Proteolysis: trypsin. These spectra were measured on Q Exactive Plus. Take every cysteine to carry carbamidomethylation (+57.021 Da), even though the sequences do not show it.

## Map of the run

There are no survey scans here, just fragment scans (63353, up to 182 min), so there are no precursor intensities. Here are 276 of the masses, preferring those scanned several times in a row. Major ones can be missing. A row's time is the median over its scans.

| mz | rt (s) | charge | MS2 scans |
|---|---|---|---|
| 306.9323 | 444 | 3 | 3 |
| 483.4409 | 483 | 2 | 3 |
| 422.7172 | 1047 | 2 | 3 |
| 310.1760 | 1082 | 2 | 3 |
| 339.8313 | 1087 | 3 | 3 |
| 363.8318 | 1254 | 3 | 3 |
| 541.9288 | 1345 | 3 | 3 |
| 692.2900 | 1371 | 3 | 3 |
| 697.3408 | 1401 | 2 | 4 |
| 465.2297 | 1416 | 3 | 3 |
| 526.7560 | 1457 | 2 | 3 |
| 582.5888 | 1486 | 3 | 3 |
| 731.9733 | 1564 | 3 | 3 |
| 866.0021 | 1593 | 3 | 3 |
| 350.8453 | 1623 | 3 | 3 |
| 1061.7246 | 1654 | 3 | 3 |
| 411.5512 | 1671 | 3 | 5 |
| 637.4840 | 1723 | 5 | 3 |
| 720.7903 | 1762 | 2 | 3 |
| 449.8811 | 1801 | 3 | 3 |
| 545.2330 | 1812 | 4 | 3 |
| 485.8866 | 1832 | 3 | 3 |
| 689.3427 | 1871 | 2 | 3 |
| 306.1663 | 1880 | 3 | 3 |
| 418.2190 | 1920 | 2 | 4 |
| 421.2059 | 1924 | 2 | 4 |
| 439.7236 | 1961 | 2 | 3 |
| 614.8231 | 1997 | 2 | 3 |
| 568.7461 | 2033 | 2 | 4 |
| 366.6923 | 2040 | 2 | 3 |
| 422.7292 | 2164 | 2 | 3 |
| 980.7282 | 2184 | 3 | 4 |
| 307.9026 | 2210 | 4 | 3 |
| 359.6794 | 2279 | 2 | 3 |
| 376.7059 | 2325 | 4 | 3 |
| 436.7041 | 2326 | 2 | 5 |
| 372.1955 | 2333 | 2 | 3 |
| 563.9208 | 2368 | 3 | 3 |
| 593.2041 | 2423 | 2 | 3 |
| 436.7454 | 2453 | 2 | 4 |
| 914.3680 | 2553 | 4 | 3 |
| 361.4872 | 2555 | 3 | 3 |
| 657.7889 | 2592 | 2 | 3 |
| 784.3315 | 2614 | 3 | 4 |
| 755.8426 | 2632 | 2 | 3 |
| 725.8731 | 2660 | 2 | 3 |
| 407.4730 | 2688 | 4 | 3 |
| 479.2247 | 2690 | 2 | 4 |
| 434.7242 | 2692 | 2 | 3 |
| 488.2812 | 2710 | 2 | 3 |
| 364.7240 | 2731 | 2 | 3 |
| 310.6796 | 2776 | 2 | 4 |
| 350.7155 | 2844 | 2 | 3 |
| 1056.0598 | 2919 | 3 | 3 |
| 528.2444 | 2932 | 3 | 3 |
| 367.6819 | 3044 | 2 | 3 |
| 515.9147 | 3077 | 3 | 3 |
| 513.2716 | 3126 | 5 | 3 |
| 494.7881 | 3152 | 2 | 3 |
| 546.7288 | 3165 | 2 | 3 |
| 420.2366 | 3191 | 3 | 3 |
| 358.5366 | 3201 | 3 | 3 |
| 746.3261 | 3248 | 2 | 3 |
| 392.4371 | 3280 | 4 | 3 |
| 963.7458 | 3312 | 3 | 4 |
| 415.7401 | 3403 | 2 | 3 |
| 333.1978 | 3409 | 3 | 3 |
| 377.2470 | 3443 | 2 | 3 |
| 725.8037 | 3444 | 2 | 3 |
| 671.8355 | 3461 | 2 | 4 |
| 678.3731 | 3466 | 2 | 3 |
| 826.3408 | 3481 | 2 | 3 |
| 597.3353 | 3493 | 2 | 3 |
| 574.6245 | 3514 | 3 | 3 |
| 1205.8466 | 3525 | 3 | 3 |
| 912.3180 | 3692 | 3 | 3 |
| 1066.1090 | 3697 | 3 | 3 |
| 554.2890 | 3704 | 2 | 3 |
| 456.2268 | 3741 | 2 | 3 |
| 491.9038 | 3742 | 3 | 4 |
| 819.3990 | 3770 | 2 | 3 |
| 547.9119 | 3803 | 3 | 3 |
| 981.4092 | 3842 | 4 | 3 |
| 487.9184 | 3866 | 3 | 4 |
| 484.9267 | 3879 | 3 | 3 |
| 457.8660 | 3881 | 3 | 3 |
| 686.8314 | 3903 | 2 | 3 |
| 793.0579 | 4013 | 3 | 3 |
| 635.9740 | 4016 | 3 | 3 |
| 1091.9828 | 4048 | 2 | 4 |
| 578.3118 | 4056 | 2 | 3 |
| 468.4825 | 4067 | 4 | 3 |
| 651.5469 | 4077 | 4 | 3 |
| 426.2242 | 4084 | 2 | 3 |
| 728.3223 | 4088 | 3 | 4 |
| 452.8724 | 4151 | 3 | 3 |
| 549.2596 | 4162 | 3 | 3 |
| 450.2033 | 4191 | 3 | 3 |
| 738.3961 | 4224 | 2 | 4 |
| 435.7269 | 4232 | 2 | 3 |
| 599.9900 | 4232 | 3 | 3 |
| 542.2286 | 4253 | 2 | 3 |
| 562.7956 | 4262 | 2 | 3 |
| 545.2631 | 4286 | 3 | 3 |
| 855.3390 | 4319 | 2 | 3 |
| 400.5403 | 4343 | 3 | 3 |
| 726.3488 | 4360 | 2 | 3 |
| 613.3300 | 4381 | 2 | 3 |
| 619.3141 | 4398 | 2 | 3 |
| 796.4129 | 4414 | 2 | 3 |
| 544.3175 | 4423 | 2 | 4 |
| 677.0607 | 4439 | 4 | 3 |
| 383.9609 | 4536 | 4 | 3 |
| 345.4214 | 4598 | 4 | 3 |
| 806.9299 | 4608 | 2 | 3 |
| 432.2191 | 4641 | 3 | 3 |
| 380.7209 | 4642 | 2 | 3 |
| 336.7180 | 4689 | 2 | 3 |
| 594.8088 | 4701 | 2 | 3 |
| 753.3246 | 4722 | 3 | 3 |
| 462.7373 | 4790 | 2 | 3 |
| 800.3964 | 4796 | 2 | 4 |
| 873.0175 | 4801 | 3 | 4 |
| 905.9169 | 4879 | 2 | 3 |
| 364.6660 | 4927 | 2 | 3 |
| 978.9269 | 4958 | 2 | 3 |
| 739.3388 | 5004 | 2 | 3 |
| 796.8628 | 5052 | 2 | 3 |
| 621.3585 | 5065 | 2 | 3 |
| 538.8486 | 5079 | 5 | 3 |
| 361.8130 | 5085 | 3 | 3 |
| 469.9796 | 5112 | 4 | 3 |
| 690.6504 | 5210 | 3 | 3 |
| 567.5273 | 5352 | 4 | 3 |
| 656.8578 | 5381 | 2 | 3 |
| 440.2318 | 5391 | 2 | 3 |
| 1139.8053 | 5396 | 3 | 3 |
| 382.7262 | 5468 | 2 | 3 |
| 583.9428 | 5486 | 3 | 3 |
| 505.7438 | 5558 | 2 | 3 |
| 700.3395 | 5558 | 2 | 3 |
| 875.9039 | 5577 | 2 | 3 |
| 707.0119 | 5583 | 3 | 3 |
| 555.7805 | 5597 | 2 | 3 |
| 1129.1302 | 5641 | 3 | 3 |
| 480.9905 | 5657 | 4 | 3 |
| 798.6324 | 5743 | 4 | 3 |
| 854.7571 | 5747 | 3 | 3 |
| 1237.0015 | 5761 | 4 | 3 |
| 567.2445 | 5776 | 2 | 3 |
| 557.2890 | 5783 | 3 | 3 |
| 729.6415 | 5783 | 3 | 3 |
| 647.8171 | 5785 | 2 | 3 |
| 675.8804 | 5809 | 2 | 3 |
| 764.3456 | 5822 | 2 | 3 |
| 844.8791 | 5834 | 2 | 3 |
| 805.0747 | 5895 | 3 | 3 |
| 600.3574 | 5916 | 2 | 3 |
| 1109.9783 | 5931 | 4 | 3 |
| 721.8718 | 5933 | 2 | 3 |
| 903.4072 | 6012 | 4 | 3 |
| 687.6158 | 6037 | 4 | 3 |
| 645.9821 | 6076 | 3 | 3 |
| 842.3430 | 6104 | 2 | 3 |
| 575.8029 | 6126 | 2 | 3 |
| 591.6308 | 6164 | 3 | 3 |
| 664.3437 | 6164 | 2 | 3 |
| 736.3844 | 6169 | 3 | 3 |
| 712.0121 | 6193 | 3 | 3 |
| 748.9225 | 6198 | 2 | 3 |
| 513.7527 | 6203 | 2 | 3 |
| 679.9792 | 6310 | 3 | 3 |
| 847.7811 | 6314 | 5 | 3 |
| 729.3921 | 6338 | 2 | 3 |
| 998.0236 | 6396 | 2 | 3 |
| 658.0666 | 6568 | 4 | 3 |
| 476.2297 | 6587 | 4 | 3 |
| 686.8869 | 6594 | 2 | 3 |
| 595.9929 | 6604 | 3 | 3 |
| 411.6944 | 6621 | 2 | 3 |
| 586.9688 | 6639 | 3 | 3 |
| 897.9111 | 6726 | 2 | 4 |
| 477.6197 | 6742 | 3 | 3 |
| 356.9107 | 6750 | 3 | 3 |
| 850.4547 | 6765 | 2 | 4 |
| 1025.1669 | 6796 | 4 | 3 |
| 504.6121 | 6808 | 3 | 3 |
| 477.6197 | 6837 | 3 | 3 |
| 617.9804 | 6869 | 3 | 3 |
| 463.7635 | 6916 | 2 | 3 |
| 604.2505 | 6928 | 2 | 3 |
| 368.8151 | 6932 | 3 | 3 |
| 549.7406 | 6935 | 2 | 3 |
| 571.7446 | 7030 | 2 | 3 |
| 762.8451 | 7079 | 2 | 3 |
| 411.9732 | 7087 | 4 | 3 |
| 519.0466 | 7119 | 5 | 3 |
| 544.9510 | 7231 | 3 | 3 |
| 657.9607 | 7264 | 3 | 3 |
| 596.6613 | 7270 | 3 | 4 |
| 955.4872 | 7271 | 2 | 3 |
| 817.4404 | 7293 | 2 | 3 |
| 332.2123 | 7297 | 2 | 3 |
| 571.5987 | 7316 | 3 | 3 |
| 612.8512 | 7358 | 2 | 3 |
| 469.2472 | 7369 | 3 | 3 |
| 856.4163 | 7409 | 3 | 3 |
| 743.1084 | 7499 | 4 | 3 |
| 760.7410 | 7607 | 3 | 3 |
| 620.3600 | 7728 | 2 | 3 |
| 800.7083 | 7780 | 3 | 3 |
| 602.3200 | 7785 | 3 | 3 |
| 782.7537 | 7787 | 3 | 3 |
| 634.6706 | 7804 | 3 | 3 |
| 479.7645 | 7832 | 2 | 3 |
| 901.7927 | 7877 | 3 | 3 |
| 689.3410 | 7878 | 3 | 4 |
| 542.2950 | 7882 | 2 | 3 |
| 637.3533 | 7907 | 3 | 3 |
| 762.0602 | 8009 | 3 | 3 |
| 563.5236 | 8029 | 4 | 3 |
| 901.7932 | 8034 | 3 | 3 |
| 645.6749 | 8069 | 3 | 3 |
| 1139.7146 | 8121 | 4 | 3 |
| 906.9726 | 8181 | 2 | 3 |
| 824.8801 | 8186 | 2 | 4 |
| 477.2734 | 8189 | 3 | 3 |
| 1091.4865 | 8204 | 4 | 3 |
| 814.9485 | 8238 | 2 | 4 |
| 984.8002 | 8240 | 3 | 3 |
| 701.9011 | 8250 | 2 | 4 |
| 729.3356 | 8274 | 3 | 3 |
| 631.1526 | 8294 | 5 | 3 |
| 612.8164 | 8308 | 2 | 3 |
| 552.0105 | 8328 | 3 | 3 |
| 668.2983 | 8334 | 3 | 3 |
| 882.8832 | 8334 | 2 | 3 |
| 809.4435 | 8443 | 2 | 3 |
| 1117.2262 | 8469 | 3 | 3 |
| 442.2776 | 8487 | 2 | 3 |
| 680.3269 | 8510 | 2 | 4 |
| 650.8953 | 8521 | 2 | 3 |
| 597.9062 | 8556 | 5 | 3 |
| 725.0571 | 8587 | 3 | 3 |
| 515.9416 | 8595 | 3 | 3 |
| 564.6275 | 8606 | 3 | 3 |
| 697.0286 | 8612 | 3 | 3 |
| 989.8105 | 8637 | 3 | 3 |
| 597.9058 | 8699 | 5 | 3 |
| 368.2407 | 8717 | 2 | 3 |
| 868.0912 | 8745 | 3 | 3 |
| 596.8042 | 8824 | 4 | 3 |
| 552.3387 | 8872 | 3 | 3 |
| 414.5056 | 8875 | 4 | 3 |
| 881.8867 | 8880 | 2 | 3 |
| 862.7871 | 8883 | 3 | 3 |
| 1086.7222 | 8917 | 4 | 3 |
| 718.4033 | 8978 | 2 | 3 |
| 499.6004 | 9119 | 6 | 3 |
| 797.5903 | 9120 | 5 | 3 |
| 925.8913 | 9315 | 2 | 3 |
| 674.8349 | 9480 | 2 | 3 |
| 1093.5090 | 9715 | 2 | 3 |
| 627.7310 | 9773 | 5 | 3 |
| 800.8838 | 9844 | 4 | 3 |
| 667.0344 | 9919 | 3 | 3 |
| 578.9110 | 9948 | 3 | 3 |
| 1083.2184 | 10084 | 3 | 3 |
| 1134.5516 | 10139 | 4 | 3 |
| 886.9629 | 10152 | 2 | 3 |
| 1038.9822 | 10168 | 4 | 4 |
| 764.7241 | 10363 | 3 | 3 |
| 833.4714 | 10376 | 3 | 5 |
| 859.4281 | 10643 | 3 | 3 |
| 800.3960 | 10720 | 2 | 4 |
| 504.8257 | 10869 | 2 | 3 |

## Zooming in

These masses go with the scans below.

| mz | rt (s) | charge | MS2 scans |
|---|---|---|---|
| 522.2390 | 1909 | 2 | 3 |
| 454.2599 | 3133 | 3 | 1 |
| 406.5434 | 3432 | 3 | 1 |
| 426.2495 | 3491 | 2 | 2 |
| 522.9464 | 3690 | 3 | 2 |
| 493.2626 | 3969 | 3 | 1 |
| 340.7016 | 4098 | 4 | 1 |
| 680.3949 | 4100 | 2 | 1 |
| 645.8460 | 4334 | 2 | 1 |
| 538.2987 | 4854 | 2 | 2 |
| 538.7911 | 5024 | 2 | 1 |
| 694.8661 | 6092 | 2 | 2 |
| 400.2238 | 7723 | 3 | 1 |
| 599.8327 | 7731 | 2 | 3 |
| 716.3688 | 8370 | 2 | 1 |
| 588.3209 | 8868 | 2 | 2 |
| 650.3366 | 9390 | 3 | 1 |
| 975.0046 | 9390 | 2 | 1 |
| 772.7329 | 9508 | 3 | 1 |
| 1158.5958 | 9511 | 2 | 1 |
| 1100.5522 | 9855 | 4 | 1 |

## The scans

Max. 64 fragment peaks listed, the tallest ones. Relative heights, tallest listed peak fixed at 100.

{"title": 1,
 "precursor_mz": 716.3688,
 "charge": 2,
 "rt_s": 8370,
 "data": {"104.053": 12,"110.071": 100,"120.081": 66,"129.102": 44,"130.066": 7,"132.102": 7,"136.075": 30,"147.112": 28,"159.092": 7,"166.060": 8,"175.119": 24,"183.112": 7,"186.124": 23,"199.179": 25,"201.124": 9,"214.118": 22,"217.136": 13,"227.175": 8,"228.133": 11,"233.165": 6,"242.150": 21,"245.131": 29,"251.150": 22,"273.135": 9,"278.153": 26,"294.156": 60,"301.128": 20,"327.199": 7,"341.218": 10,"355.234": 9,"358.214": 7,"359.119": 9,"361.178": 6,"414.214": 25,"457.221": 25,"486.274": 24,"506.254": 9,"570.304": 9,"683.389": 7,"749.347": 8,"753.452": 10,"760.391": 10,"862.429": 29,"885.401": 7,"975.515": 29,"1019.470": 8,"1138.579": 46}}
Fragment assignments: 147.112 [y(1)] | 278.153 [y(2)] | 749.347 [y(6)] | 862.429 [y(7)] | 975.515 [y(8)] | 1138.579 [y(9)] | 294.156 [b(2)] | 457.221 [b(3)] | 570.304 [b(4)] | 683.389 [b(5)] | 129.102 [a(1)] | 199.179 [internal LL-CO] | 217.136 [internal IM-CO] | 227.175 [internal LL] | 228.133 [internal LN] | 245.131 [internal IM] | 273.135 [internal HY-CO] | 301.128 [internal HY] | 341.218 [internal LLN] | 359.119 [internal NED] | 414.214 [internal HYL] | 104.053 [imm. M] | 110.071 [imm. H] | 136.075 [imm. Y]
Hits:
1. [Carbamyl]-IHYLLNEDIMK (85%)
2. something unlisted (15%)

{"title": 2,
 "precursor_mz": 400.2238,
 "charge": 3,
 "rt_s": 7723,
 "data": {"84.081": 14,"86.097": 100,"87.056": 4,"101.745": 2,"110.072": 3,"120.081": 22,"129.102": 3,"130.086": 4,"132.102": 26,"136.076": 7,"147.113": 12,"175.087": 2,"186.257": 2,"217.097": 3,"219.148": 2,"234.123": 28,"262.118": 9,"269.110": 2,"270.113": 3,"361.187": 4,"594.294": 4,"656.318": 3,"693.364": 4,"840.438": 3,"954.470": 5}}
Fragment assignments: 132.102 [y(1)] | 262.118 [b(2)] | 361.187 [b(3)] | 656.318 [b(6)] | 840.438 [b(8)] | 954.470 [b(9)] | 87.056 [a(1)] | 234.123 [a(2)] | 86.097 [imm. L/I] | 110.072 [imm. H] | 120.081 [imm. F]
Hits:
1. NFVASHIANIL (99%)

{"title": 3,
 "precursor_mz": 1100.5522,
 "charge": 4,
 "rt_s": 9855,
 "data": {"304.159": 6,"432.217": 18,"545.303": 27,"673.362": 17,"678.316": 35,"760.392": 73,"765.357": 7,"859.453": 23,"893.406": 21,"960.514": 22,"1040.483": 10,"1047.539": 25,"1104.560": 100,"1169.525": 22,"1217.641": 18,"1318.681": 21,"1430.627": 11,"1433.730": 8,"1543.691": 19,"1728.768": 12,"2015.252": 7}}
Fragment assignments: 304.159 [y(2)] | 432.217 [y(3)] | 545.303 [y(4)] | 673.362 [y(5)] | 760.392 [y(6)] | 859.453 [y(7)] | 960.514 [y(8)] | 1047.539 [y(9)] | 1104.560 [y(10)] | 1217.641 [y(11)] | 1318.681 [y(12)] | 1433.730 [y(13)] | 678.316 [b(6)] | 765.357 [b(7)] | 893.406 [b(8)] | 1040.483 [b(9)] | 1169.525 [b(10)] | 1430.627 [b(13)] | 1543.691 [b(14)] | 1728.768 [b(16)]
Hits:
1. SGRDYVSQFESSSLGQQLNLNLLENWDTLGSTVSQLQER (90%)

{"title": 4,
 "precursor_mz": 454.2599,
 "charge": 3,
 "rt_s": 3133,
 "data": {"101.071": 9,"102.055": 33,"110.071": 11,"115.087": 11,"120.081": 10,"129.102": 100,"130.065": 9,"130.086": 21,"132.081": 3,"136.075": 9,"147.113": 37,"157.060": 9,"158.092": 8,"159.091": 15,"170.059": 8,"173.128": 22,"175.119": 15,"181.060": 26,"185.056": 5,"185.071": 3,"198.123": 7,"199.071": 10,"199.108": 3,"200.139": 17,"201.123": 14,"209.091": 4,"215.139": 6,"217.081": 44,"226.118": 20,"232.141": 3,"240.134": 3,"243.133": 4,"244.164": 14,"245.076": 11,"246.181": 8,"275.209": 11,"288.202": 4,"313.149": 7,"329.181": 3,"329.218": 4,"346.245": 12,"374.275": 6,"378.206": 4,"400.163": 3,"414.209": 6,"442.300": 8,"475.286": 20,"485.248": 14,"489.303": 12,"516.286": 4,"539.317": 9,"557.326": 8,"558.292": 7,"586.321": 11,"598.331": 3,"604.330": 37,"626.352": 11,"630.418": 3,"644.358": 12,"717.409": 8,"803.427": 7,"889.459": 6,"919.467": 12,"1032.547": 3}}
Fragment assignments: 147.113 [y(1)] | 275.209 [y(2)] | 346.245 [y(3)] | 475.286 [y(4)] | 604.330 [y(5)] | 717.409 [y(6)] | 919.467 [y(8)] | 1032.547 [y(9)] | 329.218 [b(3)] | 442.300 [b(4)] | 557.326 [b(5)] | 644.358 [b(6)] | 129.102 [y(1)-H2O] | 130.086 [y(1)-NH3] | 586.321 [y(5)-H2O] | 198.123 [b(2)-H2O] | 199.108 [b(2)-NH3] | 539.317 [b(5)-H2O] | 626.352 [b(6)-H2O] | 329.181 [internal EAK] | 102.055 [imm. E]
Hits:
1. KSLLN[Deamidated]SLEEAKK (99%)

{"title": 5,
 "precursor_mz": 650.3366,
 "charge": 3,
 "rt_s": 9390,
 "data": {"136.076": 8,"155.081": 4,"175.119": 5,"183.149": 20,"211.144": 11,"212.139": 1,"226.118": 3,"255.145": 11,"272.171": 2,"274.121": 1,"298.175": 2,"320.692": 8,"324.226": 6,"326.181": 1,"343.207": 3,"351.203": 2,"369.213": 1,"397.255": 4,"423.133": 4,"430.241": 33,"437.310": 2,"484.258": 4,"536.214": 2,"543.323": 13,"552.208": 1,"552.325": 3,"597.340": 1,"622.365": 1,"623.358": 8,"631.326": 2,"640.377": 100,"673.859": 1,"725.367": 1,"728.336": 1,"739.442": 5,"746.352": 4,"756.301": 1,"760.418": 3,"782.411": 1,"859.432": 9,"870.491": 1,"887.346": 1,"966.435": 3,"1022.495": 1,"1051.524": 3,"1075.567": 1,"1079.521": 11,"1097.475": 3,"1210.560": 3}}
Fragment assignments: 175.119 [y(1)] | 272.171 [y(2)] | 343.207 [y(3)] | 430.241 [y(4)] | 543.323 [y(5)] | 640.377 [y(6)] | 320.692 [y(6)++] | 739.442 [y(7)] | 870.491 [y(8)] | 211.144 [b(2)] | 324.226 [b(3)] | 437.310 [b(4)] | 597.340 [b(5)] | 859.432 [b(7)] | 1022.495 [b(8)] | 1079.521 [b(9)] | 1210.560 [b(10)] | 255.145 [y(2)-NH3] | 326.181 [y(3)-NH3] | 622.365 [y(6)-H2O] | 623.358 [y(6)-NH3] | 183.149 [a(2)] | 1051.524 [a(9)] | 274.121 [internal IC] | 298.175 [internal PIS] | 369.213 [internal PISA] | 423.133 [internal CFD] | 484.258 [internal PIIC] | 536.214 [internal ICFD] | 631.326 [internal PIICF] | 746.352 [internal PIICFD] | 136.076 [imm. Y]
Hits:
1. LPIICFDYGMVPISAPR (99%)

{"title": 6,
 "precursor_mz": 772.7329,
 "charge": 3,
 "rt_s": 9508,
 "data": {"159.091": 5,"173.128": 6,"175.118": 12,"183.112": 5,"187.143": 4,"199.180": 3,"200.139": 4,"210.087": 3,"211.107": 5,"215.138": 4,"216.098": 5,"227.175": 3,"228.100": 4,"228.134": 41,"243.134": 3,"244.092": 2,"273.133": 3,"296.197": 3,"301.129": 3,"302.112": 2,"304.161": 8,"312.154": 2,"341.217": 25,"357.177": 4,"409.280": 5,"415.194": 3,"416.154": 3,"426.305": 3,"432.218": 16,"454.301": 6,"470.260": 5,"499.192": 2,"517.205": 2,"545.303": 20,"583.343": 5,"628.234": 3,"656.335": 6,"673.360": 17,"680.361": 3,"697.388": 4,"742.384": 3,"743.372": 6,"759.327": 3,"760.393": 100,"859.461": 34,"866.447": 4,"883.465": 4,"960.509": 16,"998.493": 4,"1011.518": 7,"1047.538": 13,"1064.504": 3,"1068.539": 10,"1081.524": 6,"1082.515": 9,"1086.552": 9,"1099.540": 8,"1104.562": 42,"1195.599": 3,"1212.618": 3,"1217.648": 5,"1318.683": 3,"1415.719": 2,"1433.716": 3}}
Compared with scan 3, this peptide measures about 2083.00 Da lighter. Recurring here: scan 3's y(6), y(7), y(8), y(9), y(10), y(11), y(12) and y(13).
Fragment assignments: 175.118 [y(1)] | 304.161 [y(2)] | 432.218 [y(3)] | 545.303 [y(4)] | 673.360 [y(5)] | 760.393 [y(6)] | 859.461 [y(7)] | 960.509 [y(8)] | 1047.538 [y(9)] | 1104.562 [y(10)] | 1217.648 [y(11)] | 1318.683 [y(12)] | 1433.716 [y(13)] | 228.134 [b(2)] | 341.217 [b(3)] | 454.301 [b(4)] | 583.343 [b(5)] | 697.388 [b(6)] | 883.465 [b(7)] | 998.493 [b(8)] | 1099.540 [b(9)] | 1212.618 [b(10)] | 415.194 [y(3)-NH3] | 656.335 [y(5)-NH3] | 742.384 [y(6)-H2O] | 743.372 [y(6)-NH3] | 1086.552 [y(10)-H2O] | 1415.719 [y(13)-H2O] | 211.107 [b(2)-NH3] | 680.361 [b(6)-NH3] | 866.447 [b(7)-NH3] | 1081.524 [b(9)-H2O] | 1082.515 [b(9)-NH3] | 1195.599 [b(10)-NH3] | 200.139 [a(2)] | 426.305 [a(4)] | 187.143 [internal TL-CO] | 199.180 [internal LL-CO] | 215.138 [internal TL] | 216.098 [internal SQ] | 227.175 [internal LL] | 243.134 [internal LE] | 244.092 [internal EN] | 273.133 [internal NW-CO] | 301.129 [internal NW] | 302.112 [internal WD] | 357.177 [internal LEN] | 416.154 [internal NWD] | 470.260 [internal NLLE] | 517.205 [internal NWDT] | 159.091 [imm. W]
Hits:
1. LNLLENWDTLGSTVSQLQER (99%)

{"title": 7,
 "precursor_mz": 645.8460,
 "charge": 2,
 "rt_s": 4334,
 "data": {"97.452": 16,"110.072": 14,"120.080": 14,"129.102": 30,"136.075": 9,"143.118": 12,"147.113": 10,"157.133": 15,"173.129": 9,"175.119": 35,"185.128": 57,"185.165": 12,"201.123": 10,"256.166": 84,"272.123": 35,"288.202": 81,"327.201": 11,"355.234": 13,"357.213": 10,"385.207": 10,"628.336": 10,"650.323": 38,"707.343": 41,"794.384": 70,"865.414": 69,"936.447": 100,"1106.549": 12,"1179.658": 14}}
Fragment assignments: 175.119 [y(1)] | 650.323 [y(6)] | 707.343 [y(7)] | 794.384 [y(8)] | 865.414 [y(9)] | 936.447 [y(10)] | 1106.549 [y(12)] | 185.128 [b(2)] | 256.166 [b(3)] | 355.234 [b(4)] | 157.133 [a(2)] | 120.080 [imm. F]
Hits:
1. ALAVAASGPGSSFR (99%)

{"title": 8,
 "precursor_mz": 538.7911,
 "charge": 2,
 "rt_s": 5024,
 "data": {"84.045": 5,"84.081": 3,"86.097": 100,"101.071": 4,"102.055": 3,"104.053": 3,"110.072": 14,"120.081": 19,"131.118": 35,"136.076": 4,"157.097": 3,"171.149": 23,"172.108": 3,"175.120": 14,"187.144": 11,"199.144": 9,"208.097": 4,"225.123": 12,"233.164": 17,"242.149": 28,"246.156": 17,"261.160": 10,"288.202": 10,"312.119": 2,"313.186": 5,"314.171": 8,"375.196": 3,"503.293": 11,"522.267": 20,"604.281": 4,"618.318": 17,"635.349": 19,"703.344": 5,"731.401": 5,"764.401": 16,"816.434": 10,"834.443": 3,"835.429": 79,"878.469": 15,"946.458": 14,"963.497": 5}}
Fragment assignments: 175.120 [y(1)] | 246.156 [y(2)] | 375.196 [y(3)] | 522.267 [y(4)] | 635.349 [y(5)] | 764.401 [y(6)] | 835.429 [y(7)] | 963.497 [y(8)] | 242.149 [b(2)] | 313.186 [b(3)] | 618.318 [y(5)-NH3] | 946.458 [y(8)-NH3] | 225.123 [b(2)-NH3] | 233.164 [internal IF-CO] | 261.160 [internal IF] | 314.171 [internal AEI] | 84.045 [imm. E-H2O] | 86.097 [imm. L/I] | 101.071 [imm. Q] | 102.055 [imm. E] | 120.081 [imm. F]
Hits:
1. LQAEIFQ[Deamidated]AR (99%)

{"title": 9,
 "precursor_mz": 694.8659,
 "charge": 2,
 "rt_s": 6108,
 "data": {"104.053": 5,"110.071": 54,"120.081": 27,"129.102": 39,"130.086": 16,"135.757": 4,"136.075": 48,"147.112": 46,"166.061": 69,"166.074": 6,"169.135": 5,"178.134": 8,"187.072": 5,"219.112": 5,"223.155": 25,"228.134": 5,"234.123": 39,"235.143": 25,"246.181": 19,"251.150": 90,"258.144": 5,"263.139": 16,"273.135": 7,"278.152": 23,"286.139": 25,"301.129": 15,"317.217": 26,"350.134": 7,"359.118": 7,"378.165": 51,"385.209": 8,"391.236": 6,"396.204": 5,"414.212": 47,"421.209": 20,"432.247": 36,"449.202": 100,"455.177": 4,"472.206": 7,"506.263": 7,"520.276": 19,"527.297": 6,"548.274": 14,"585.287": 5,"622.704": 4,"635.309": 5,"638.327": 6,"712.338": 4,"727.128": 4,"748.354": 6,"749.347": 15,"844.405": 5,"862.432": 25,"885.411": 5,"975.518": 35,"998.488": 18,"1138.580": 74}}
Against scan 1, this peptide measures about 43.01 Da lighter. Recurring here: scan 1's y(1), y(2), y(6), y(7), y(8) and y(9). Shifted by that mass: scan 1's b(2) to 251.150, b(3) to 414.212, b(4) to 527.297.
Fragment assignments: 147.112 [y(1)] | 278.152 [y(2)] | 391.236 [y(3)] | 506.263 [y(4)] | 635.309 [y(5)] | 749.347 [y(6)] | 862.432 [y(7)] | 975.518 [y(8)] | 1138.580 [y(9)] | 638.327 [y(10)++] | 251.150 [b(2)] | 414.212 [b(3)] | 527.297 [b(4)] | 998.488 [b(8)] | 129.102 [y(1)-H2O] | 130.086 [y(1)-NH3] | 396.204 [b(3)-H2O] | 223.155 [a(2)] | 228.134 [internal LN] | 273.135 [internal HY-CO] | 301.129 [internal HY] | 359.118 [internal NED] | 472.206 [internal LNED] | 104.053 [imm. M] | 110.071 [imm. H] | 136.075 [imm. Y]
Hits:
1. IHYLLNEDIMK (99%)

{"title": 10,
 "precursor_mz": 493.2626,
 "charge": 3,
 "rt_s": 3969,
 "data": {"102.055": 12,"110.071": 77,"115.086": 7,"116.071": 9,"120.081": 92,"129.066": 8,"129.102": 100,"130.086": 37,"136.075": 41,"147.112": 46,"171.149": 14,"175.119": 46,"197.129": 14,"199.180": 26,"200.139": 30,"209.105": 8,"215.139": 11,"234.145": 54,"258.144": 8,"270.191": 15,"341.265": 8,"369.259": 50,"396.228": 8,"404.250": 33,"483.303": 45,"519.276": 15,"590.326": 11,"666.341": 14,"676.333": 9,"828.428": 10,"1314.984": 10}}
Fragment assignments: 147.112 [y(1)] | 234.145 [y(2)] | 404.250 [y(4)] | 519.276 [y(5)] | 666.341 [y(6)] | 270.191 [b(2)] | 369.259 [b(3)] | 483.303 [b(4)] | 129.102 [y(1)-H2O] | 130.086 [y(1)-NH3] | 341.265 [a(3)] | 258.144 [internal GLS] | 120.081 [imm. F]
Hits:
1. RIVNTNNFDGLSK (99%)

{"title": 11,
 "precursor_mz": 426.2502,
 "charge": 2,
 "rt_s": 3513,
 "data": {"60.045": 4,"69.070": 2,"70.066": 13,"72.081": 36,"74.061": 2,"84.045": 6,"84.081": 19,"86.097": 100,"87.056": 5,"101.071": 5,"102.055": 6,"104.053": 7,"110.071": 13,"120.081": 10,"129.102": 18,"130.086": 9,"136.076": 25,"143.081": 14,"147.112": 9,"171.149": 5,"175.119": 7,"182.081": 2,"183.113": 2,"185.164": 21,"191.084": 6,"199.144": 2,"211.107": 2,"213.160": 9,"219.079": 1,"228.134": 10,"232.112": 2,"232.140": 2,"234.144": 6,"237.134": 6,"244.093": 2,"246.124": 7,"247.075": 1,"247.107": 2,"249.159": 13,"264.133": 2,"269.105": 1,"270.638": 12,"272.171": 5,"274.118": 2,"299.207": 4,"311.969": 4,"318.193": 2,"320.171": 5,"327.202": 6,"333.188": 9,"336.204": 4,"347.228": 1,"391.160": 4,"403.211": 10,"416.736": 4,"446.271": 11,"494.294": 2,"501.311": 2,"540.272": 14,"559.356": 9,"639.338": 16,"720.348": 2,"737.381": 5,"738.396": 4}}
Fragment assignments: 175.119 [y(1)] | 272.171 [y(2)] | 403.211 [y(3)] | 540.272 [y(4)] | 270.638 [y(4)++] | 639.338 [y(5)] | 320.171 [y(5)++] | 738.396 [y(6)] | 213.160 [b(2)] | 185.164 [a(2)] | 171.149 [internal VV-CO] | 199.144 [internal VV] | 237.134 [internal VH] | 269.105 [internal HM] | 336.204 [internal VVH] | 70.066 [imm. P] | 72.081 [imm. V] | 86.097 [imm. L/I] | 104.053 [imm. M] | 110.071 [imm. H]
Hits:
1. LVVHMPR (99%)

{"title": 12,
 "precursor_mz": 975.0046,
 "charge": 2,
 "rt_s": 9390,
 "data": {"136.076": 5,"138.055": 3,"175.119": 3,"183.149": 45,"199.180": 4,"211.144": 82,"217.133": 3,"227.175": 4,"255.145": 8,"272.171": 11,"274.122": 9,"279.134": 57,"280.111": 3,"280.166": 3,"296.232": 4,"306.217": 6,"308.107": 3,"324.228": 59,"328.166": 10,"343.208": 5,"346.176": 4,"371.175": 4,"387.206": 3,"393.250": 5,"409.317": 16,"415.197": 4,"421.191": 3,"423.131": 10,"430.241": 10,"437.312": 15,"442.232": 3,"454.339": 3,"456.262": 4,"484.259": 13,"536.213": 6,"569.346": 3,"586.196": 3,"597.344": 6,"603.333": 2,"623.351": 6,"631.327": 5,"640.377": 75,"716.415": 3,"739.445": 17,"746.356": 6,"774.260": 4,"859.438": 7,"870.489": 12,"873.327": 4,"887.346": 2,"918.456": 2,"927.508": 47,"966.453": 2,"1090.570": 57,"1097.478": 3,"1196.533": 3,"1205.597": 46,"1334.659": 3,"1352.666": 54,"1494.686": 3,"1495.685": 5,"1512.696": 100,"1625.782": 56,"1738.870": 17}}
The same neutral mass as scan 5, in a different charge state and at about the same time. The peaks in common include that scan's b(7), y(1), y(2), y(3), y(4), y(6), y(7) and y(8).
Fragment assignments: 175.119 [y(1)] | 272.171 [y(2)] | 343.208 [y(3)] | 430.241 [y(4)] | 640.377 [y(6)] | 739.445 [y(7)] | 870.489 [y(8)] | 927.508 [y(9)] | 1090.570 [y(10)] | 1205.597 [y(11)] | 1352.666 [y(12)] | 1512.696 [y(13)] | 1625.782 [y(14)] | 1738.870 [y(15)] | 918.456 [y(16)++] | 211.144 [b(2)] | 324.228 [b(3)] | 437.312 [b(4)] | 597.344 [b(5)] | 859.438 [b(7)] | 255.145 [y(2)-NH3] | 623.351 [y(6)-NH3] | 1334.659 [y(12)-H2O] | 1494.686 [y(13)-H2O] | 306.217 [b(3)-H2O] | 183.149 [a(2)] | 296.232 [a(3)] | 409.317 [a(4)] | 569.346 [a(5)] | 199.180 [internal II-CO] | 227.175 [internal II] | 274.122 [internal IC] | 280.111 [internal CF-CO] | 308.107 [internal CF] | 387.206 [internal IIC] | 421.191 [internal ICF] | 423.131 [internal CFD] | 484.259 [internal PIIC] | 536.213 [internal ICFD] | 586.196 [internal CFDY] | 631.327 [internal PIICF] | 746.356 [internal PIICFD] | 136.076 [imm. Y]
Hits:
1. LPIICFDYGMVPISAPR (99%)

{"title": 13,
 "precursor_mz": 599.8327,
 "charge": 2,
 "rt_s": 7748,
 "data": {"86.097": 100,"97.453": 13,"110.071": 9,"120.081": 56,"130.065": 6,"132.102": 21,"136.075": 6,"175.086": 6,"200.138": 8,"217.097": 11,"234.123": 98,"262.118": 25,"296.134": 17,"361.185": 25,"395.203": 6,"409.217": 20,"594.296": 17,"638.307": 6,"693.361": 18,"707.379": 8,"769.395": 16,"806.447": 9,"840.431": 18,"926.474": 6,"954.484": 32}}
The same neutral mass as scan 2, at another charge and at about the same time. Recurring here: that scan's b(2), b(3), b(8), b(9) and y(1).
Fragment assignments: 132.102 [y(1)] | 262.118 [b(2)] | 361.185 [b(3)] | 769.395 [b(7)] | 840.431 [b(8)] | 954.484 [b(9)] | 638.307 [b(6)-H2O] | 234.123 [a(2)] | 926.474 [a(9)] | 296.134 [internal ASH] | 395.203 [internal VASH] | 409.217 [internal ASHI] | 86.097 [imm. L/I] | 110.071 [imm. H] | 120.081 [imm. F]
Hits:
1. NFVASHIANIL (99%)

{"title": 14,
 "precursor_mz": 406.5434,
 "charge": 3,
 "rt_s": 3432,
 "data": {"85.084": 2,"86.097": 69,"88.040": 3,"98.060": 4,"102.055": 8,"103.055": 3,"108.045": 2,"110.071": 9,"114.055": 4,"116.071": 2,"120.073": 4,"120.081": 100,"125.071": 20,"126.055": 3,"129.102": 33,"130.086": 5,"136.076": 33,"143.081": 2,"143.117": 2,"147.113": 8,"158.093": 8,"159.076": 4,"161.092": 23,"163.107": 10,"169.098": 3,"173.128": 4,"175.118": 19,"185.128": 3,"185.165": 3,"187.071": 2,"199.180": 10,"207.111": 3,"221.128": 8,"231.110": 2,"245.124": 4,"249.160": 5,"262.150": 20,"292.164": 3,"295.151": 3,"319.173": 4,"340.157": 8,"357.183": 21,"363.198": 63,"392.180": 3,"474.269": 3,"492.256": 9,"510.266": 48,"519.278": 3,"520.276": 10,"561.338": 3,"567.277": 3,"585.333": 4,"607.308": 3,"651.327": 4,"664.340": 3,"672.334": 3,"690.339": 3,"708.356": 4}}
Fragment assignments: 175.118 [y(1)] | 262.150 [y(2)] | 363.198 [y(3)] | 510.266 [y(4)] | 292.164 [b(2)] | 520.276 [b(4)] | 607.308 [b(5)] | 708.356 [b(6)] | 158.093 [y(1)-NH3] | 245.124 [y(2)-NH3] | 492.256 [y(4)-H2O] | 295.151 [b(5)-H2O++] | 690.339 [b(6)-H2O] | 392.180 [internal YLD] | 86.097 [imm. L/I] | 88.040 [imm. D] | 120.081 [imm. F] | 136.076 [imm. Y]
Hits:
1. KYLDSTFTSR (99%)

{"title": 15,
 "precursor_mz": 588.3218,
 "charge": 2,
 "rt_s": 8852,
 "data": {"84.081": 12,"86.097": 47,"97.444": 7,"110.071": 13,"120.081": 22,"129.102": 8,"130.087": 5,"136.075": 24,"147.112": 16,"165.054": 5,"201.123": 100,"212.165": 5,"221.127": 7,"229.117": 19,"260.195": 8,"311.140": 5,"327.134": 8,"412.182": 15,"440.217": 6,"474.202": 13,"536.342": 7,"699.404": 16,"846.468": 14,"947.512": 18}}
Fragment assignments: 147.112 [y(1)] | 260.195 [y(2)] | 536.342 [y(4)] | 699.404 [y(5)] | 846.468 [y(6)] | 947.512 [y(7)] | 229.117 [b(2)] | 129.102 [y(1)-H2O] | 130.087 [y(1)-NH3] | 201.123 [a(2)] | 327.134 [internal YY] | 412.182 [internal TFY] | 440.217 [internal YYL] | 474.202 [internal FYY] | 84.081 [imm. K-NH3] | 86.097 [imm. L/I] | 120.081 [imm. F] | 136.075 [imm. Y]
Hits:
1. DLTFYYLIK (99%)

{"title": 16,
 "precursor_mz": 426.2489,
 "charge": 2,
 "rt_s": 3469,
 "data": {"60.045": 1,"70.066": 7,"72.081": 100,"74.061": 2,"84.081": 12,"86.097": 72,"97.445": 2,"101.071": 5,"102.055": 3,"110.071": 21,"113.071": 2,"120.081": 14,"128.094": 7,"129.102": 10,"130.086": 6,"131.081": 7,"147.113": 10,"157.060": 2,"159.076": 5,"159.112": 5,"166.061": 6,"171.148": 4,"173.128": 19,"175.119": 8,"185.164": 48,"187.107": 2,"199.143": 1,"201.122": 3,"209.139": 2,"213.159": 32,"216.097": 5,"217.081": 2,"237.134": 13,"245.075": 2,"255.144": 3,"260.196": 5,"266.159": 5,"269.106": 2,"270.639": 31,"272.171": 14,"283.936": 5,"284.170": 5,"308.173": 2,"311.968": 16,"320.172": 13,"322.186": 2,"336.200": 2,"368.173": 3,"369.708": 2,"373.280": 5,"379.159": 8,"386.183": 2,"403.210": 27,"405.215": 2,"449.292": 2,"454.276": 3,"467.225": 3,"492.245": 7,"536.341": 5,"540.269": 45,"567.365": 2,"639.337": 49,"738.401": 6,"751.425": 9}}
Same precursor as scan 11. The peaks in common include scan 11's y(1), y(2), y(3), y(4), y(4)++, y(5), y(5)++ and y(6).
Fragment assignments: 175.119 [y(1)] | 272.171 [y(2)] | 403.210 [y(3)] | 540.269 [y(4)] | 270.639 [y(4)++] | 639.337 [y(5)] | 320.172 [y(5)++] | 738.401 [y(6)] | 369.708 [y(6)++] | 213.159 [b(2)] | 255.144 [y(2)-NH3] | 386.183 [y(3)-NH3] | 185.164 [a(2)] | 171.148 [internal VV-CO] | 199.143 [internal VV] | 209.139 [internal VH-CO] | 237.134 [internal VH] | 269.106 [internal HM] | 336.200 [internal VVH] | 368.173 [internal VHM] | 70.066 [imm. P] | 72.081 [imm. V] | 86.097 [imm. L/I] | 110.071 [imm. H]
Hits:
1. LVVHMPR (99%)

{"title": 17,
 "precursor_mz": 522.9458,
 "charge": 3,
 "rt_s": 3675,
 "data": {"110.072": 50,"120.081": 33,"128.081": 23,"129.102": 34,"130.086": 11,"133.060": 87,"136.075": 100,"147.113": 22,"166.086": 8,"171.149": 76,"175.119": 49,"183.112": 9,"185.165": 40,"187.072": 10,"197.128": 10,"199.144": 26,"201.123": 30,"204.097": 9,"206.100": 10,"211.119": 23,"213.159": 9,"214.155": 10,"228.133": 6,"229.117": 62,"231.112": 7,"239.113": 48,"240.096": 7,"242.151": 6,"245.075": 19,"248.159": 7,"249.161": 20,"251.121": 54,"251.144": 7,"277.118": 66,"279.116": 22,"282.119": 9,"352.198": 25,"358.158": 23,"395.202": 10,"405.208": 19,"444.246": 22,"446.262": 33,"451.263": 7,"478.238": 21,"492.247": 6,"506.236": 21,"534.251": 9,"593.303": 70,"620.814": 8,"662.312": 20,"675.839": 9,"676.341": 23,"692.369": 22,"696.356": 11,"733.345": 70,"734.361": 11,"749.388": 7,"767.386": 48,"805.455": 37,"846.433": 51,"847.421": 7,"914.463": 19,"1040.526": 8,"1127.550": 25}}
Fragment assignments: 175.119 [y(1)] | 405.208 [y(3)] | 534.251 [y(4)] | 662.312 [y(5)] | 733.345 [y(6)] | 846.433 [y(7)] | 492.247 [y(8)++] | 1040.526 [y(9)] | 1127.550 [y(10)] | 620.814 [y(11)++] | 199.144 [b(2)] | 675.839 [y(12)-H2O++] | 676.341 [y(12)-NH3++] | 352.198 [b(7)-H2O++] | 171.149 [a(2)] | 282.119 [internal SGH] | 395.202 [internal LSGH] | 110.072 [imm. H]
Hits:
1. VVQLSGHLAQETER (99%)

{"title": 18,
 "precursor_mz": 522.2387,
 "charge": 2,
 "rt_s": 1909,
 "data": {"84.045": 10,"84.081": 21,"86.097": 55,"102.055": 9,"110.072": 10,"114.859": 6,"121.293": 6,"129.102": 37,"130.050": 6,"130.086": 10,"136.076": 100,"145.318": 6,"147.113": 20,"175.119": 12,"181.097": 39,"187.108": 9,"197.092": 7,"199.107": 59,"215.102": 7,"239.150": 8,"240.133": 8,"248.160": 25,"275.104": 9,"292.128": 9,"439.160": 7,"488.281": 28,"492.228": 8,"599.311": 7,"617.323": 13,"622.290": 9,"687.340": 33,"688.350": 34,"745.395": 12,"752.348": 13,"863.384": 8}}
Fragment assignments: 147.113 [y(1)] | 248.160 [y(2)] | 492.228 [y(4)] | 752.348 [y(6)] | 292.128 [b(2)] | 439.160 [b(3)] | 129.102 [y(1)-H2O] | 130.086 [y(1)-NH3] | 688.350 [y(6)-CH4SO] | 863.384 [y(7)-NH3] | 275.104 [b(2)-NH3] | 84.045 [imm. E-H2O] | 84.081 [imm. K-NH3] | 86.097 [imm. L/I] | 102.055 [imm. E] | 136.076 [imm. Y]
Hits:
1. YQM[Oxidation]IDETK (99%)

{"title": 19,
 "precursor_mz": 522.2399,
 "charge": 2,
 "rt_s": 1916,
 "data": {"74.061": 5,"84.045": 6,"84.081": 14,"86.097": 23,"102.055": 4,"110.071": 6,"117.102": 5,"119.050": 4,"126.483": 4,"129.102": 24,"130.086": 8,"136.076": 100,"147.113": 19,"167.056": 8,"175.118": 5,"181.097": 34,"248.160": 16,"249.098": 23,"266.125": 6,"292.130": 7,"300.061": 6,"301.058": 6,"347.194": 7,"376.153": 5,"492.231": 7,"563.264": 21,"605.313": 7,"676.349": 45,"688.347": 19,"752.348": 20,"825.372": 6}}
The same precursor as scan 18 and at about the same time. Shared peaks include scan 18's b(2), y(1), y(2), y(4) and y(6).
Fragment assignments: 147.113 [y(1)] | 248.160 [y(2)] | 492.231 [y(4)] | 605.313 [y(5)] | 752.348 [y(6)] | 292.130 [b(2)] | 129.102 [y(1)-H2O] | 130.086 [y(1)-NH3] | 688.347 [y(6)-CH4SO] | 376.153 [internal M[Oxidation]ID] | 74.061 [imm. T] | 84.045 [imm. E-H2O] | 84.081 [imm. K-NH3] | 86.097 [imm. L/I] | 102.055 [imm. E] | 136.076 [imm. Y]
Hits:
1. YQM[Oxidation]IDETK (99%)

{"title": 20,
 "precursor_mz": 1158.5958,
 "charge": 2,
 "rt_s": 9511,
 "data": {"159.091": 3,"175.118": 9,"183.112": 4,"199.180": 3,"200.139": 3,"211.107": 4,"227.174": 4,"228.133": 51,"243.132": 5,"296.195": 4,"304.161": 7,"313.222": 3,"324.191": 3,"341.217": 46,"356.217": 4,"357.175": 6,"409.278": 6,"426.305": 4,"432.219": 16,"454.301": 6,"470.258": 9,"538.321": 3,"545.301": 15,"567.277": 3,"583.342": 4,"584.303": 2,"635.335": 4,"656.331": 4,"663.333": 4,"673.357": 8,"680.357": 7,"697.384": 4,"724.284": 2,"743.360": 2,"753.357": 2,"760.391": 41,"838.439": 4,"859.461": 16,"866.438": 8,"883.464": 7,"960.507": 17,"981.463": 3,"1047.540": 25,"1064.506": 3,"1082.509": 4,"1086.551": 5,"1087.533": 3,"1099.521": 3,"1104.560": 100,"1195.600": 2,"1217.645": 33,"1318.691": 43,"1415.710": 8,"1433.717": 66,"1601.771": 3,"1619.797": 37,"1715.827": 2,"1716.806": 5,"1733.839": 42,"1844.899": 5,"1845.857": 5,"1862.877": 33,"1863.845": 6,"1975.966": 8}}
Same neutral mass as scan 6, in a different charge state and at about the same time. Recurring here: that scan's y(6), y(7), y(8), y(9), y(10), y(11), y(12) and y(13).
Fragment assignments: 175.118 [y(1)] | 304.161 [y(2)] | 432.219 [y(3)] | 545.301 [y(4)] | 673.357 [y(5)] | 760.391 [y(6)] | 859.461 [y(7)] | 960.507 [y(8)] | 1047.540 [y(9)] | 1104.560 [y(10)] | 1217.645 [y(11)] | 1318.691 [y(12)] | 1433.717 [y(13)] | 1619.797 [y(14)] | 1733.839 [y(15)] | 1862.877 [y(16)] | 1975.966 [y(17)] | 228.133 [b(2)] | 341.217 [b(3)] | 454.301 [b(4)] | 583.342 [b(5)] | 697.384 [b(6)] | 883.464 [b(7)] | 656.331 [y(5)-NH3] | 743.360 [y(6)-NH3] | 1086.551 [y(10)-H2O] | 1087.533 [y(10)-NH3] | 1415.710 [y(13)-H2O] | 1601.771 [y(14)-H2O] | 1715.827 [y(15)-H2O] | 1716.806 [y(15)-NH3] | 1845.857 [y(16)-NH3] | 211.107 [b(2)-NH3] | 324.191 [b(3)-NH3] | 680.357 [b(6)-NH3] | 866.438 [b(7)-NH3] | 981.463 [b(8)-NH3] | 1082.509 [b(9)-NH3] | 1195.600 [b(10)-NH3] | 200.139 [a(2)] | 313.222 [a(3)] | 426.305 [a(4)] | 199.180 [internal LL-CO] | 227.174 [internal LL] | 243.132 [internal LE] | 356.217 [internal LLE] | 357.175 [internal LEN] | 470.258 [internal NLLE] | 159.091 [imm. W]
Hits:
1. LNLLENWDTLGSTVSQLQER (99%)

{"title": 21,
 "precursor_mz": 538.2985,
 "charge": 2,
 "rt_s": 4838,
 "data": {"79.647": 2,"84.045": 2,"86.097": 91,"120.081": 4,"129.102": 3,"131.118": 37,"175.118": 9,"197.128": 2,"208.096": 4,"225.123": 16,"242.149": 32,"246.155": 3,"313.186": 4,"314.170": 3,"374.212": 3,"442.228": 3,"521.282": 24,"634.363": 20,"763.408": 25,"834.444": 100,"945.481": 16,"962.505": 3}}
Compared with scan 8, this peptide measures about 0.99 Da lighter. Shared peaks include scan 8's b(2), b(3), y(1) and y(2). Shifted by that mass: that scan's y(3) to 374.212, y(4) to 521.282, y(5) to 634.363, y(6) to 763.408, y(7) to 834.444.
Fragment assignments: 175.118 [y(1)] | 246.155 [y(2)] | 374.212 [y(3)] | 521.282 [y(4)] | 634.363 [y(5)] | 763.408 [y(6)] | 834.444 [y(7)] | 962.505 [y(8)] | 242.149 [b(2)] | 313.186 [b(3)] | 442.228 [b(4)] | 945.481 [y(8)-NH3] | 225.123 [b(2)-NH3] | 314.170 [internal AEI] | 84.045 [imm. E-H2O] | 86.097 [imm. L/I] | 120.081 [imm. F]
Hits:
1. LQAEIFQAR (99%)

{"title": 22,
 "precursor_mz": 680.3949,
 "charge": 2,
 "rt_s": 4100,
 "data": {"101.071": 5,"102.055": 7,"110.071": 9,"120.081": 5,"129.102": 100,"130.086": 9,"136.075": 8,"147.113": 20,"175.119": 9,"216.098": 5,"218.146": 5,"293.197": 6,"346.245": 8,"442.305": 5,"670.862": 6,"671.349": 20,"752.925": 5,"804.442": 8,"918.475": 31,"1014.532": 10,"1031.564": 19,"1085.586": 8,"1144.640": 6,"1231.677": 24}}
Compared with scan 4, the neutral mass is about 0.98 Da lighter. The peaks in common include that scan's b(4), y(1) and y(3). Shifted by that mass: that scan's y(8) to 918.475, y(9) to 1031.564.
Fragment assignments: 147.113 [y(1)] | 346.245 [y(3)] | 804.442 [y(7)] | 918.475 [y(8)] | 1031.564 [y(9)] | 1144.640 [y(10)] | 1231.677 [y(11)] | 442.305 [b(4)] | 1014.532 [b(9)] | 1085.586 [b(10)] | 129.102 [y(1)-H2O] | 130.086 [y(1)-NH3] | 102.055 [imm. E]
Hits:
1. KSLLNSLEEAKK (99%)

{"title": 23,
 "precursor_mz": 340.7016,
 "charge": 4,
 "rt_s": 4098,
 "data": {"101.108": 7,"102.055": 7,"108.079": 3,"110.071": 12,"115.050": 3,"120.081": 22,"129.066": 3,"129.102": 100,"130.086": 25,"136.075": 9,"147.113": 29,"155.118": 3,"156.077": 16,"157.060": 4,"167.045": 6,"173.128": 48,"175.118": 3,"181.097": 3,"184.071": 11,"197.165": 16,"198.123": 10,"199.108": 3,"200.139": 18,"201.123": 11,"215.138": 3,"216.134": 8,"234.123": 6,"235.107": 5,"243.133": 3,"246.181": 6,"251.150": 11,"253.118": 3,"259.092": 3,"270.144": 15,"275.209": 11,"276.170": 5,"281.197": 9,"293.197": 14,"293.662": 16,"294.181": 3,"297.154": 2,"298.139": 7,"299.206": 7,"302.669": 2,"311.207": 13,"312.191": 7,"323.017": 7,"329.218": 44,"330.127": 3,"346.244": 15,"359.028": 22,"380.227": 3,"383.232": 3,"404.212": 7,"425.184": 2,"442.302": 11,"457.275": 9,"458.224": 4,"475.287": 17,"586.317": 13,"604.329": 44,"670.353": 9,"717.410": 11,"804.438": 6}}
Same neutral mass as scan 22, in a different charge state and at about the same time. Shared peaks include that scan's b(4), y(1), y(3) and y(7).
Fragment assignments: 147.113 [y(1)] | 275.209 [y(2)] | 346.244 [y(3)] | 475.287 [y(4)] | 604.329 [y(5)] | 302.669 [y(5)++] | 717.410 [y(6)] | 804.438 [y(7)] | 216.134 [b(2)] | 329.218 [b(3)] | 442.302 [b(4)] | 129.102 [y(1)-H2O] | 130.086 [y(1)-NH3] | 457.275 [y(4)-H2O] | 586.317 [y(5)-H2O] | 293.662 [y(5)-H2O++] | 198.123 [b(2)-H2O] | 199.108 [b(2)-NH3] | 311.207 [b(3)-H2O] | 312.191 [b(3)-NH3] | 101.108 [a(1)] | 330.127 [internal EEA] | 458.224 [internal EEAK] | 102.055 [imm. E]
Hits:
1. KSLLNSLEEAKK (99%)

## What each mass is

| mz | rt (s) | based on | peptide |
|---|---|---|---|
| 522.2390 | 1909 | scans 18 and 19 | YQM[Oxidation]IDETK |
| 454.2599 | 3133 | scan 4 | KSLLN[Deamidated]SLEEAKK |
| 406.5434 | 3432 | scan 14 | KYLDSTFTSR |
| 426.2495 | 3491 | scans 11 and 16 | LVVHMPR |
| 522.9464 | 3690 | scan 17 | VVQLSGHLAQETER |
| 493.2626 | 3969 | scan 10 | RIVNTNNFDGLSK |
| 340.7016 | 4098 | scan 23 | KSLLNSLEEAKK |
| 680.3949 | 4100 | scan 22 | KSLLNSLEEAKK |
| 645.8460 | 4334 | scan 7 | ALAVAASGPGSSFR |
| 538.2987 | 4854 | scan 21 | LQAEIFQAR |
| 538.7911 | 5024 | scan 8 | LQAEIFQ[Deamidated]AR |
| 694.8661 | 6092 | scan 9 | IHYLLNEDIMK |
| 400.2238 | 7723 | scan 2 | NFVASHIANIL |
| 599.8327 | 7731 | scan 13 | NFVASHIANIL |
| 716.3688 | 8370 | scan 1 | [Carbamyl]-IHYLLNEDIMK |
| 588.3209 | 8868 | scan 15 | DLTFYYLIK |
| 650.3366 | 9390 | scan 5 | LPIICFDYGMVPISAPR |
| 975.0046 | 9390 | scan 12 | LPIICFDYGMVPISAPR |
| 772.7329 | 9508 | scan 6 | LNLLENWDTLGSTVSQLQER |
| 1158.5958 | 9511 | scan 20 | LNLLENWDTLGSTVSQLQER |
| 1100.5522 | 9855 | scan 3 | SGRDYVSQFESSSLGQQLNLNLLENWDTLGSTVSQLQER |